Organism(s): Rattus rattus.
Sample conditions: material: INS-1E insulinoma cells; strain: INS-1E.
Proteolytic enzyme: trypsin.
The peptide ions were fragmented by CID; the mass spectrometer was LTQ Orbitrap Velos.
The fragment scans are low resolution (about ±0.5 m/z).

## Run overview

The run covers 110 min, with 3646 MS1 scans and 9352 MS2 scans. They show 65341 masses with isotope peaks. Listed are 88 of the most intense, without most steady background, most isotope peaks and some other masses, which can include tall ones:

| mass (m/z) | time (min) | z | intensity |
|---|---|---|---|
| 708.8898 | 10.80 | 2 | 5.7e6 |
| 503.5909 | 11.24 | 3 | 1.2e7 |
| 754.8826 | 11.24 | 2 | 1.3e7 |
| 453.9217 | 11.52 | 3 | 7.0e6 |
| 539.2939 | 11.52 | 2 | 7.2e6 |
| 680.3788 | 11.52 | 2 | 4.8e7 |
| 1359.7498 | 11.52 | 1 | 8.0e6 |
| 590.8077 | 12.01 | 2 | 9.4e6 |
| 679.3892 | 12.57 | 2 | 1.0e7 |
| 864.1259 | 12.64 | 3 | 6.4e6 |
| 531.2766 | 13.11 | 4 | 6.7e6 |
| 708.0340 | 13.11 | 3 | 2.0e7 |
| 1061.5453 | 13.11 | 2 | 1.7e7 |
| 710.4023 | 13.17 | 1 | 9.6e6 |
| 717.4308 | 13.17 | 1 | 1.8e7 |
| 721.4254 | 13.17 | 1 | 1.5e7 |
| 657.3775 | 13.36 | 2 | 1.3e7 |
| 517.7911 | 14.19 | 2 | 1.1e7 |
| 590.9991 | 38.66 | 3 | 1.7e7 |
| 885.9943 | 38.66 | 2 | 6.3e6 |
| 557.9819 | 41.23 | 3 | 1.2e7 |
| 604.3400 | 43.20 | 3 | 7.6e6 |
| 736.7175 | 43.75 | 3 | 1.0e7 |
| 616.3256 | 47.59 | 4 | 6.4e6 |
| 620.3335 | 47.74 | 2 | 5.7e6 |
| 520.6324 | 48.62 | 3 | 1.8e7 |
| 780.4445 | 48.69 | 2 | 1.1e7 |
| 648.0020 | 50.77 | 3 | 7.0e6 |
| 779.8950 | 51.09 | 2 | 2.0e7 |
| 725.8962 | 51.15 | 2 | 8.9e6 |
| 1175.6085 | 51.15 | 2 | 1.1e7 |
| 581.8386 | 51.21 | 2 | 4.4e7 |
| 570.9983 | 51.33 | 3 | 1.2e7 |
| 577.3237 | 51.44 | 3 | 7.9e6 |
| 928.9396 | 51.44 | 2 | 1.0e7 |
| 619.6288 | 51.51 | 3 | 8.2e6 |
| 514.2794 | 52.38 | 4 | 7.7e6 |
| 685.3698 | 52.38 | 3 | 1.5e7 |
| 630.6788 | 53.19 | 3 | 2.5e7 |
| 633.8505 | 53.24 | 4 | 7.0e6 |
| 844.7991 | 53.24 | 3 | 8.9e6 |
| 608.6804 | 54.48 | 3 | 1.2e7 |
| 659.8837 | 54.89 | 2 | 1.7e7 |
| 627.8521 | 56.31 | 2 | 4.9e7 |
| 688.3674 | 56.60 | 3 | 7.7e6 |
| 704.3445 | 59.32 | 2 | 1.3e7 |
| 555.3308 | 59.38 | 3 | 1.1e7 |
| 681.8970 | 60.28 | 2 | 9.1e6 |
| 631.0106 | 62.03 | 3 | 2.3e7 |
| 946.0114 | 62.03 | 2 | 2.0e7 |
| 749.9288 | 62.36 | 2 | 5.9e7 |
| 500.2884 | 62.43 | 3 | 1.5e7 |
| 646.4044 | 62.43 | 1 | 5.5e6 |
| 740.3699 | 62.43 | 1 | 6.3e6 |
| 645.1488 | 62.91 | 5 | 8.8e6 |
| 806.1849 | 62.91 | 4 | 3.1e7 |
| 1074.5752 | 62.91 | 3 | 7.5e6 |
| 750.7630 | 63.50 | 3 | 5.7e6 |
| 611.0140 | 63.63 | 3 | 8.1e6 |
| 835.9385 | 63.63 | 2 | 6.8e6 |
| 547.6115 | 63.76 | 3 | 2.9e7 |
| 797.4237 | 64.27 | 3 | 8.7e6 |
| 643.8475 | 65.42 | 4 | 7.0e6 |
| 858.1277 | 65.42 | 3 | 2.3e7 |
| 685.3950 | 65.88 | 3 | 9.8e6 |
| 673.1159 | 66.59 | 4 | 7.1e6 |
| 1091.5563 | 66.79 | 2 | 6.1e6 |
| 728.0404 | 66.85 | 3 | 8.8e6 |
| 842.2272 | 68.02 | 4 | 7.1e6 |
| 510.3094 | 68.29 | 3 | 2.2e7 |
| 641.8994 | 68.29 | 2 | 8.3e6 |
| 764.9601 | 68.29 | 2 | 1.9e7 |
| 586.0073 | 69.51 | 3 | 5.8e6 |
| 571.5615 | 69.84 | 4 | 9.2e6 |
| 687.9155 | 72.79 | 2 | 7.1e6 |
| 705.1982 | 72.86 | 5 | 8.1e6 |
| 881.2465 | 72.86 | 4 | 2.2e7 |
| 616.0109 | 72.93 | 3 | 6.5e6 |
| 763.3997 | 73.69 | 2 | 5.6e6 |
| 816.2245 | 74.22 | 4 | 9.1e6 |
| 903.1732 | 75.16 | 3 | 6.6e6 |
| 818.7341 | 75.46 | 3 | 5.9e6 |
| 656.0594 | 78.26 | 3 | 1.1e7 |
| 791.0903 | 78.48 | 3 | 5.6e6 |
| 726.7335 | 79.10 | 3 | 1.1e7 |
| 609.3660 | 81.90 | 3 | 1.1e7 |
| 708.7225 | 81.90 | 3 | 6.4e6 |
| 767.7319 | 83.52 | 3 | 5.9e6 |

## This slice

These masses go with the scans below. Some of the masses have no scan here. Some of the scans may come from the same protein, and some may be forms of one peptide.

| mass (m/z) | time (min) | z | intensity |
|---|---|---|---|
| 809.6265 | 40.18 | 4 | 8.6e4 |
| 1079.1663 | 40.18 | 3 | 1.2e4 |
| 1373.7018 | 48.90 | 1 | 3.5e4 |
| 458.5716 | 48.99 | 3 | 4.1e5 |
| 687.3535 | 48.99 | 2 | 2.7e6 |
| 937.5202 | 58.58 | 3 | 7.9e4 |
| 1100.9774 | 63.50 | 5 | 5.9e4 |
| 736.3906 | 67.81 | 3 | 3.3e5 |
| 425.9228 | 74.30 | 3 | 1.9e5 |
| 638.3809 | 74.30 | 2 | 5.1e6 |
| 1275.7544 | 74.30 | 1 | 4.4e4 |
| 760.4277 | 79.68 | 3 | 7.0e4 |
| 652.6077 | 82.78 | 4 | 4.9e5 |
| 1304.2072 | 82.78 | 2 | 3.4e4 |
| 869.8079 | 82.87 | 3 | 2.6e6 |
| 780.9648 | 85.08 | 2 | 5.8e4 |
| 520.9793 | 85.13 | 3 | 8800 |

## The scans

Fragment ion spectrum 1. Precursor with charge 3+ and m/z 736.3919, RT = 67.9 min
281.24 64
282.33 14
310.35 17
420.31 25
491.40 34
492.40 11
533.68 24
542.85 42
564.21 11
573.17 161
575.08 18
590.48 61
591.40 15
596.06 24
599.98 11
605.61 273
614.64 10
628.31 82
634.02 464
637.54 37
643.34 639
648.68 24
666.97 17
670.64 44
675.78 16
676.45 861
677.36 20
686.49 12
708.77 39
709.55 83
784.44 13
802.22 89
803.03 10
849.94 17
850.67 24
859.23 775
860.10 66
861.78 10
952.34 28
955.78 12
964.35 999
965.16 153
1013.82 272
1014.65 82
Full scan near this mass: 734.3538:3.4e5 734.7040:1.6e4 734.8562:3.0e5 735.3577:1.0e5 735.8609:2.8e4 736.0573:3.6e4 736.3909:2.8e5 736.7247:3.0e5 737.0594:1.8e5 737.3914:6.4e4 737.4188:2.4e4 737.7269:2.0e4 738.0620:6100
Matched peaks: none
Assignment: unknown

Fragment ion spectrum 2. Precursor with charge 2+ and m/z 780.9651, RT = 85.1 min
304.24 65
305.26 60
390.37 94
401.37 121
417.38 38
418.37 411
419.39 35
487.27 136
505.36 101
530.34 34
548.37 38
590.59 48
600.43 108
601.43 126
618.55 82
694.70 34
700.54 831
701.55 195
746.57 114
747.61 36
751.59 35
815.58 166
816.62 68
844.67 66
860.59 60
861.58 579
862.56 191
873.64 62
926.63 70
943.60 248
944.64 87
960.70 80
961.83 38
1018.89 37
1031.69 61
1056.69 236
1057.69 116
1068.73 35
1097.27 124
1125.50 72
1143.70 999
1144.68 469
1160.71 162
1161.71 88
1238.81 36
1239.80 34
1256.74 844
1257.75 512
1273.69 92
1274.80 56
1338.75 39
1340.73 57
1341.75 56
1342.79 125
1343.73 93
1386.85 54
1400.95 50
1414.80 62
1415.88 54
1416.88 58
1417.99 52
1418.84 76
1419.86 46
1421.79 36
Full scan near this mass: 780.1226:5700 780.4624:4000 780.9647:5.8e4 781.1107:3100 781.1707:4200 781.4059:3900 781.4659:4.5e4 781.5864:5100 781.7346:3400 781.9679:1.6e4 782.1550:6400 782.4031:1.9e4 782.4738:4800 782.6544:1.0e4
Matched peaks:
y_3 401.37
y_4 530.34
y_5 601.43
y_6 700.54
y_7 815.58
y_8 943.60
y_9 1056.69
y_10 1143.70
b_1 418.37
b_2 505.36
b_3 618.55
b_4 746.57
b_5 861.58
b_6 960.70
b_7 1031.69
b_8 1160.71
b_9 1273.69
b_10 1386.85
y_8-NH3 926.63
b_2-H2O 487.27
b_3-H2O 600.43
b_5-NH3 844.67
b_9-NH3 1256.74
a_1 390.37
a_3 590.59
b_1 iso1 419.39
y_6 iso1 701.55
b_4 iso1 747.61
y_7 iso1 816.62
b_5 iso1 862.56
y_8 iso1 944.64
b_6 iso1 961.83
y_9 iso1 1057.69
y_10 iso1 1144.68
b_8 iso1 1161.71
b_9-NH3 iso1 1257.75
b_9 iso1 1274.80
Assignment: [iTRAQ8plex]-LSLQDVAELLR - very high, 99%
Source protein: Sirtuin 3 (Sirt3, A0A8I5XWT5, Rattus norvegicus)

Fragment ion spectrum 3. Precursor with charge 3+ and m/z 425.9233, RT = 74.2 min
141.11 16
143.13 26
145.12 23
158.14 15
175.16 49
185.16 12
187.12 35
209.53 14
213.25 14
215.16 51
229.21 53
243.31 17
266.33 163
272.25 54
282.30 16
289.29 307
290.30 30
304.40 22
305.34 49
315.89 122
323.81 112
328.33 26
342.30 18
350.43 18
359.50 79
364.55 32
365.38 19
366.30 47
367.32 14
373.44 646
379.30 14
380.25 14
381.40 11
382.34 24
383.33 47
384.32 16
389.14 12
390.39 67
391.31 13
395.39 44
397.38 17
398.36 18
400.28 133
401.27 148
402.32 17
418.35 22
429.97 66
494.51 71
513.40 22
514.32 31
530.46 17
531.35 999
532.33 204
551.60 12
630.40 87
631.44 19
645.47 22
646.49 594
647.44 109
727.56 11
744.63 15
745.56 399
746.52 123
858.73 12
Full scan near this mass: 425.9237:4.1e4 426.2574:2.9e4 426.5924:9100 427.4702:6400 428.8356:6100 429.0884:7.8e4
Matched peaks:
y_1 175.16
y_2 289.29
y_2++ 145.12
y_4 531.35
y_4++ 266.33
y_5 630.40
y_5++ 315.89
b_3 646.49
b_3++ 323.81
b_4 745.56
b_6++ 494.51
y_2-NH3 272.25
y_3-H2O 400.28
y_3-NH3 401.27
a_1 390.39
y_6++ or b_4++ 373.44
y_3-NH3 iso1 402.32
y_4 iso1 532.33
y_5 iso1 631.44
b_3 iso1 647.44
b_4 iso1 746.52
Assignment: [iTRAQ8plex]-LIDVLENR - very high, 99%
Source protein: Probable ATP-dependent RNA helicase DDX23 (Ddx23, A6KC96, Rattus norvegicus)

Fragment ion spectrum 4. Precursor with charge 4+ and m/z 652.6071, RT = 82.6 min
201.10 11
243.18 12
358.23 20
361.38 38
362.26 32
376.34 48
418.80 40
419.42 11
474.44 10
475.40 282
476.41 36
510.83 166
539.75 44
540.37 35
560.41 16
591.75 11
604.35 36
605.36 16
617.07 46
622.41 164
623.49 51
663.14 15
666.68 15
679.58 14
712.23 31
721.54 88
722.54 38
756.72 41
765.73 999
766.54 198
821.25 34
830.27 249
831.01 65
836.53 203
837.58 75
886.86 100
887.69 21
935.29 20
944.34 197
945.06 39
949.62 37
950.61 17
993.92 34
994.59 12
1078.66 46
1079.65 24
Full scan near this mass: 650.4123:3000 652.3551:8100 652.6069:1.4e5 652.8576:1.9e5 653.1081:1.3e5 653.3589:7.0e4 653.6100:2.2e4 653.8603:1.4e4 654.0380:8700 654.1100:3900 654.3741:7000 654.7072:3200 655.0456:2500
Matched peaks:
y_10++ 617.07
y_13++ 765.73
y_13+++ 510.83
y_14++ 830.27
y_15++ 886.86
y_16++ 944.34
b_1 376.34
b_2 475.40
b_3 622.41
b_4 721.54
b_5 836.53
b_6 949.62
b_7 1078.66
b_3-H2O 604.35
b_2 iso1 476.41
b_3-H2O iso1 605.36
b_3 iso1 623.49
b_4 iso1 722.54
b_5 iso1 837.58
b_6 iso1 950.61
b_7 iso1 1079.65
Assignment: [iTRAQ8plex]-AVFVDLEPTVIDEIRNGPYR - very high, 99%
Source protein: Tubulin alpha-4A chain (Tuba4a, Q5XIF6, Rattus norvegicus)

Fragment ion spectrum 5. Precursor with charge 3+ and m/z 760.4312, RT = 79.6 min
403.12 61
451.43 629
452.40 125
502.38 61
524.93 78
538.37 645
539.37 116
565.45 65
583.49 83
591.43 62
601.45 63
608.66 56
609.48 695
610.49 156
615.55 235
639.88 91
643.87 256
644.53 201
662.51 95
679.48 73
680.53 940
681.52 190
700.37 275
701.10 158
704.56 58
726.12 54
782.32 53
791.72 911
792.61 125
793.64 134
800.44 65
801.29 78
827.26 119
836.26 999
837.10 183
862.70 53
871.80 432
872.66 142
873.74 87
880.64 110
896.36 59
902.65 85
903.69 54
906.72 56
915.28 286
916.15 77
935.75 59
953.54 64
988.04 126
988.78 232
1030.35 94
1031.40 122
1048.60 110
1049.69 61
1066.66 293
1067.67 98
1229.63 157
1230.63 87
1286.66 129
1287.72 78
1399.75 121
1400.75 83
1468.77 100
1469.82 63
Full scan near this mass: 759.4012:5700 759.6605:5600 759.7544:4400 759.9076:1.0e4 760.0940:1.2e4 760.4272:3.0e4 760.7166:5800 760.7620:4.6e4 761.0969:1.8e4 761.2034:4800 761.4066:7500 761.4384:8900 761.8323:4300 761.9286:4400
Matched peaks:
y_1 451.43
y_2 538.37
y_3 609.48
y_5 793.64
y_6 880.64
b_2 565.45
b_6 953.54
b_7 1066.66
b_8 1229.63
b_8++ 615.55
b_9 1286.66
b_9++ 643.87
b_10 1399.75
b_10++ 700.37
b_13++ 836.26
b_14++ 871.80
b_15++ 915.28
y_3-H2O 591.43
b_7-H2O 1048.60
b_13-H2O++ 827.26
b_3-H2O or y_4-H2O 662.51
y_4 or b_3 680.53
b_12-H2O++ or y_13-H2O++ 791.72
y_2 iso1 539.37
y_3 iso1 610.49
b_7-H2O iso1 1049.69
b_7 iso1 1067.67
b_8 iso1 1230.63
b_9 iso1 1287.72
b_10 iso1 1400.75
Assignment: [iTRAQ8plex]-FLDEGSLYGLSIAASK[iTRAQ8plex] - very high, 99%
Source protein: U3 small nucleolar RNA-associated protein 18 homolog (Utp18, A0A8I5ZPJ9, Rattus norvegicus)

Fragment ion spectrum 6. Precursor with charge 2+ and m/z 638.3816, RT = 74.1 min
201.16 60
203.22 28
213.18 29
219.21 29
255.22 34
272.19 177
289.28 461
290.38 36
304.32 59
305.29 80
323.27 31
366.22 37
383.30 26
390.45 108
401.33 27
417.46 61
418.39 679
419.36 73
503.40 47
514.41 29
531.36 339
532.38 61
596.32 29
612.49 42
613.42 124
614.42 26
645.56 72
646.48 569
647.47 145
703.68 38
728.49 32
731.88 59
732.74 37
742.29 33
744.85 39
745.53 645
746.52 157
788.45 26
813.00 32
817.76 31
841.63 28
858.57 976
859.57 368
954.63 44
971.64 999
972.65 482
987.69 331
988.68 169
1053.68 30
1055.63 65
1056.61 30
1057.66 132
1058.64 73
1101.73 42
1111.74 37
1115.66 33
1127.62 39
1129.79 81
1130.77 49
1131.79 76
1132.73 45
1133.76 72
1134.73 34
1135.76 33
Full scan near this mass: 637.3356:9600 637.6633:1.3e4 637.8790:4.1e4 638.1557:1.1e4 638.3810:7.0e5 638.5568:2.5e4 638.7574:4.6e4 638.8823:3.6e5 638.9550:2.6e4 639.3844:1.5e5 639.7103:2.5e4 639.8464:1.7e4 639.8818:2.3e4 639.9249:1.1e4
The same neutral mass as scan 3, at another charge and at about the same time. Recurring here: that scan's b_3, y_2 and y_4.
Matched peaks:
y_2 289.28
y_4 531.36
y_7 858.57
b_1 418.39
b_3 646.48
b_6 987.69
b_7 1101.73
y_2-NH3 272.19
y_3-NH3 401.33
y_5-H2O 612.49
y_5-NH3 613.42
a_1 390.45
a_2 503.40
y_6 or b_4 745.53
b_1 iso1 419.36
y_4 iso1 532.38
y_5-NH3 iso1 614.42
b_3 iso1 647.47
y_7 iso1 859.57
b_6 iso1 988.68
Assignment: [iTRAQ8plex]-LIDVLENR - very high, 99%
Source protein: Probable ATP-dependent RNA helicase DDX23 (Ddx23, A6KC96, Rattus norvegicus)

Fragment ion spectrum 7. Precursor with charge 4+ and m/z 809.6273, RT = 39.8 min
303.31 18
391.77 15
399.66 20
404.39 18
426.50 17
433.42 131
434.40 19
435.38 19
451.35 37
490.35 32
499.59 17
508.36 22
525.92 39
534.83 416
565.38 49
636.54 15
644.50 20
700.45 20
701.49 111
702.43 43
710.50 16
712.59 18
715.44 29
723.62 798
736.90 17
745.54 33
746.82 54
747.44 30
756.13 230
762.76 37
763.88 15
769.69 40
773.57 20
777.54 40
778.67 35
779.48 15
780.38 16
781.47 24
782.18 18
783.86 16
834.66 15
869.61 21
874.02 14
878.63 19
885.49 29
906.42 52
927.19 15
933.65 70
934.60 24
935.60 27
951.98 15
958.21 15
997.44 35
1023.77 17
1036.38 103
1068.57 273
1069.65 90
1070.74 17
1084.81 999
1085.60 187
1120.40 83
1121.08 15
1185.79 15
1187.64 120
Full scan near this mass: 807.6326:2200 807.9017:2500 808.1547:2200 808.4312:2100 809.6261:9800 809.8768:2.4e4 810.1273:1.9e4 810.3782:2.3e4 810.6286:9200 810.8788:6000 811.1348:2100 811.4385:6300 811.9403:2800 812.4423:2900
Matched peaks:
y_6 777.54
y_17++ 1036.38
y_18++ 1084.81
y_18+++ 723.62
b_1 433.42
b_2 490.35
b_5 701.49
b_7 869.61
b_8 997.44
b_9 1068.57
b_9++ 534.83
b_6-NH3 781.47
y_19++ or y_9-H2O 1120.40
b_1 iso1 434.40
b_5 iso1 702.43
b_9 iso1 1069.65
Assignment: [iTRAQ8plex]-QGPGGPAQAPPYP[Oxidation]GMNRTDDMM[Dioxidation]VPDQR - very low, 25%
Source protein: AT-rich interaction domain 1B (Arid1b, A0ABK0M6J6, Rattus norvegicus), if the peptide is right

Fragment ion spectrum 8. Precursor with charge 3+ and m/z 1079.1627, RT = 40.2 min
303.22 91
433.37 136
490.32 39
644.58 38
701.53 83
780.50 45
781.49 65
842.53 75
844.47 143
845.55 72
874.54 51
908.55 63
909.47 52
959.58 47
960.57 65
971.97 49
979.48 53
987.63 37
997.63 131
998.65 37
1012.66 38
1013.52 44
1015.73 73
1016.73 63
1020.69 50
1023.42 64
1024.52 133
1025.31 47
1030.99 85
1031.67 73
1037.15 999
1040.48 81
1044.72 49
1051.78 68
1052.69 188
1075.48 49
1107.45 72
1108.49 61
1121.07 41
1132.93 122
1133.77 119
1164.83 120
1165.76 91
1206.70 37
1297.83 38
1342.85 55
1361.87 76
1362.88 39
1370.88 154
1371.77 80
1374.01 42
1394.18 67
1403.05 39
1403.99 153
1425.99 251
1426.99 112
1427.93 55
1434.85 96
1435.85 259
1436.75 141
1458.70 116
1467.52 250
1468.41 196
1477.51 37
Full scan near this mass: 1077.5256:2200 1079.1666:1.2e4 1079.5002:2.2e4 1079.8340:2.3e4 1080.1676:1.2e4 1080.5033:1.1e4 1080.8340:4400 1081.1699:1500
Matched peaks:
y_2 303.22
y_7 908.55
y_8 1023.42
y_16++ 987.63
y_25++ 1374.01
b_1 433.37
b_2 490.32
b_4 644.58
b_5 701.53
b_8 997.63
b_12 1425.99
b_20++ 1164.83
b_25++ 1467.52
b_6-H2O 780.50
b_6-NH3 781.49
b_8 iso1 998.65
b_12 iso1 1426.99
Assignment: [iTRAQ8plex]-QGPGGPAQAPPYP[Oxidation]GMNRTDDM[Dioxidation]MVPDQR - very low, 20% / [iTRAQ8plex]-QGPGGPAQAPPYPGM[Oxidation]NRTDDMM[Dioxidation]VPDQR - very low, 10% / [iTRAQ8plex]-QGPGGPAQAPPYPGM[Oxidation]NRTDDM[Dioxidation]MVPDQR - very low, 5%
The doubt is over which residue is modified.
Source protein: AT-rich interaction domain 1B (Arid1b, A0ABK0M6J6, Rattus norvegicus), if the peptide is right

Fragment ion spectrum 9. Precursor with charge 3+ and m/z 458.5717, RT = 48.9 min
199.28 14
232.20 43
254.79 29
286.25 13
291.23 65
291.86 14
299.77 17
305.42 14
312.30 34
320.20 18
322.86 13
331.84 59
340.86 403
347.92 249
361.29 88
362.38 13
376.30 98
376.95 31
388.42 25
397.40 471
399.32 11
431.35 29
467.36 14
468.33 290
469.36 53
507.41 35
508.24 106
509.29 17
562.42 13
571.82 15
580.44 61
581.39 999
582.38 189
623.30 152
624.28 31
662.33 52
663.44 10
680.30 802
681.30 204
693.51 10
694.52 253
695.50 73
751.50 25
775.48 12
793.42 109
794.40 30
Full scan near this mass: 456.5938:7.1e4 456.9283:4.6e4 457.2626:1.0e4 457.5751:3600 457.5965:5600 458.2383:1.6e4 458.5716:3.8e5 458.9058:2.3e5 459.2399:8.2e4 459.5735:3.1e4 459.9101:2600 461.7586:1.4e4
Matched peaks:
y_2 232.20
y_3 361.29
y_4 508.24
y_4++ 254.79
y_5 623.30
y_5++ 312.30
y_6 680.30
y_6++ 340.86
y_7 793.42
y_7++ 397.40
b_1 468.33
b_2 581.39
b_3 694.52
b_3++ 347.92
b_4 751.50
b_4++ 376.30
b_6++ 507.41
y_6-H2O 662.33
y_6-H2O++ 331.84
y_3 iso1 362.38
b_1 iso1 469.36
y_4 iso1 509.29
b_2 iso1 582.38
y_5 iso1 624.28
y_6-H2O iso1 663.44
y_6 iso1 681.30
b_3 iso1 695.50
y_7 iso1 794.40
Assignment: [iTRAQ8plex]-YLLGDM[Oxidation]EGR - very high, 99%
Source protein: DNA damage-binding protein 1 (Ddb1, Q9ESW0, Rattus norvegicus)

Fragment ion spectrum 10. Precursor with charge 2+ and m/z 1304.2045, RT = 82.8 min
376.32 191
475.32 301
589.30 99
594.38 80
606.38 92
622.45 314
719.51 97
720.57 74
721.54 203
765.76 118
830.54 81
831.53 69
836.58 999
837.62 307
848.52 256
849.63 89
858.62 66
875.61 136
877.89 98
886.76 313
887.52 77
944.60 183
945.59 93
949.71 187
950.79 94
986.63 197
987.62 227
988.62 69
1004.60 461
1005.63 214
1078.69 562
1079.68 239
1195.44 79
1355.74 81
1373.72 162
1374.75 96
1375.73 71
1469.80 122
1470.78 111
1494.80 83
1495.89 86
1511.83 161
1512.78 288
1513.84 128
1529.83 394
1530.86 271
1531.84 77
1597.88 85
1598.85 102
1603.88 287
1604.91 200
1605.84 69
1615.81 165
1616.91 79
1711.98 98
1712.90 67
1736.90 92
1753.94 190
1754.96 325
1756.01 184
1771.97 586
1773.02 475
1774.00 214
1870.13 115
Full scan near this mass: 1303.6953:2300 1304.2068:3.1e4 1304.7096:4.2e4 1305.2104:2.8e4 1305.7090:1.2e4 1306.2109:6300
The same neutral mass as scan 4, at another charge and at about the same time. The peaks in common include scan 4's b_2, b_3, b_4, b_5, b_6, b_7, y_13++ and y_15++.
Matched peaks:
y_5 606.38
y_7 875.61
y_8 1004.60
y_13 1529.83
y_13++ 765.76
y_15 1771.97
y_15++ 886.76
b_1 376.32
b_2 475.32
b_3 622.45
b_4 721.54
b_5 836.58
b_6 949.71
b_7 1078.69
b_12 1603.88
y_5-NH3 589.30
y_7-NH3 858.62
y_8-H2O 986.63
y_8-NH3 987.62
y_13-H2O 1511.83
y_13-NH3 1512.78
y_15-H2O 1753.94
y_15-NH3 1754.96
a_3 594.38
b_5 iso1 837.62
b_6 iso1 950.79
y_8-NH3 iso1 988.62
y_8 iso1 1005.63
b_7 iso1 1079.68
y_13-NH3 iso1 1513.84
y_13 iso1 1530.86
b_12 iso1 1604.91
y_15-NH3 iso1 1756.01
y_15 iso1 1773.02
Assignment: [iTRAQ8plex]-AVFVDLEPTVIDEIRNGPYR - very high, 99%
Source protein: Tubulin alpha-4A chain (Tuba4a, Q5XIF6, Rattus norvegicus)

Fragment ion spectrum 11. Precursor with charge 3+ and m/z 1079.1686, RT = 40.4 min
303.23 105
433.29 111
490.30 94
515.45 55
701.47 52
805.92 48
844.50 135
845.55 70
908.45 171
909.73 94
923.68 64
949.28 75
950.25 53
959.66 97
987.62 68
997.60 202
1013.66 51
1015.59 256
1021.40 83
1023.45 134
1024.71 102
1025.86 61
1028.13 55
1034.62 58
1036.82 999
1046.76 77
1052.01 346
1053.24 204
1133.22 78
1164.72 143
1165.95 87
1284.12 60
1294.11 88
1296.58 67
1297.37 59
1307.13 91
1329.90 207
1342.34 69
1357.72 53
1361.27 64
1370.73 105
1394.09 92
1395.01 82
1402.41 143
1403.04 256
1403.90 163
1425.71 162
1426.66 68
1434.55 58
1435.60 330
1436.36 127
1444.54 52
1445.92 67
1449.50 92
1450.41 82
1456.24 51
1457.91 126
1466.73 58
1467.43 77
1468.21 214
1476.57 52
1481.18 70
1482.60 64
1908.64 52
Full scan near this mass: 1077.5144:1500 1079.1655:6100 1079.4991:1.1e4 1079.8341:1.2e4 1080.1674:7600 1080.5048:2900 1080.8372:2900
Matched peaks:
y_2 303.23
y_4 515.45
y_7 908.45
y_8 1023.45
y_16++ 987.62
y_23++ 1296.58
y_26++ 1402.41
b_1 433.29
b_2 490.30
b_5 701.47
b_8 997.60
b_12 1425.71
b_20++ 1164.72
b_23++ 1361.27
b_25++ 1467.43
b_12 iso1 1426.66
Assignment: [iTRAQ8plex]-QGPGGPAQAPPYP[Oxidation]GMNRTDDM[Dioxidation]MVPDQR - very low, 25% / [iTRAQ8plex]-QGPGGPAQAPPYPGM[Oxidation]NRTDDMM[Dioxidation]VPDQR - very low, 5% / [iTRAQ8plex]-QGPGGPAQAPPYPGM[Oxidation]NRTDDM[Dioxidation]MVPDQR - very low, 5%
The doubt is over which residue is modified.
Source protein: AT-rich interaction domain 1B (Arid1b, A0ABK0M6J6, Rattus norvegicus), if the peptide is right

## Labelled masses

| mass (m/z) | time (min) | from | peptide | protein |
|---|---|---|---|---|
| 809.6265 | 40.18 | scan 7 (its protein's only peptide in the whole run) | [iTRAQ8plex]-QGPGGPAQAPPYP[Oxidation]GMNRTDDMM[Dioxidation]VPDQR (only a guess) | Arid1b, if the peptide is right (rests on one peptide) |
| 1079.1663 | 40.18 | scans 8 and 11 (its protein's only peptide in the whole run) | [iTRAQ8plex]-QGPGGPAQAPPYP[Oxidation]GMNRTDDM[Dioxidation]MVPDQR (only a guess) | Arid1b, if the peptide is right (rests on one peptide) |
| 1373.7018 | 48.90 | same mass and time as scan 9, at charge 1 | [iTRAQ8plex]-YLLGDM[Oxidation]EGR | Ddb1 |
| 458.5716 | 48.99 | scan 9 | [iTRAQ8plex]-YLLGDM[Oxidation]EGR | Ddb1 |
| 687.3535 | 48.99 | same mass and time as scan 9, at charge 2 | [iTRAQ8plex]-YLLGDM[Oxidation]EGR | Ddb1 |
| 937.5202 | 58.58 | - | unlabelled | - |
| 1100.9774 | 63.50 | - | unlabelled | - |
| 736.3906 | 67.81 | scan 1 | unlabelled | - |
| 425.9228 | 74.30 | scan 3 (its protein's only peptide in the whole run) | [iTRAQ8plex]-LIDVLENR | Ddx23 (rests on one peptide) |
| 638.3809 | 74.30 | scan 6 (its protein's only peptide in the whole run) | [iTRAQ8plex]-LIDVLENR | Ddx23 (rests on one peptide) |
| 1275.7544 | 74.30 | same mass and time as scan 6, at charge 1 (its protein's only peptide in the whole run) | [iTRAQ8plex]-LIDVLENR | Ddx23 (rests on one peptide) |
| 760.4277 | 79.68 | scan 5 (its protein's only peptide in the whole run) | [iTRAQ8plex]-FLDEGSLYGLSIAASK[iTRAQ8plex] | Utp18 (rests on one peptide) |
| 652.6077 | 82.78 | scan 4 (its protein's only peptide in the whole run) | [iTRAQ8plex]-AVFVDLEPTVIDEIRNGPYR | Tuba4a (rests on one peptide) |
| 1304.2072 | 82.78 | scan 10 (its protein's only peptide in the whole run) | [iTRAQ8plex]-AVFVDLEPTVIDEIRNGPYR | Tuba4a (rests on one peptide) |
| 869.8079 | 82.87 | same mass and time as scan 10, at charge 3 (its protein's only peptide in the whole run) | [iTRAQ8plex]-AVFVDLEPTVIDEIRNGPYR | Tuba4a (rests on one peptide) |
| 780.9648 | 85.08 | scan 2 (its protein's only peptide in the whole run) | [iTRAQ8plex]-LSLQDVAELLR | Sirt3 (rests on one peptide) |
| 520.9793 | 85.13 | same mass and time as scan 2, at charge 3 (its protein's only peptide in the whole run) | [iTRAQ8plex]-LSLQDVAELLR | Sirt3 (rests on one peptide) |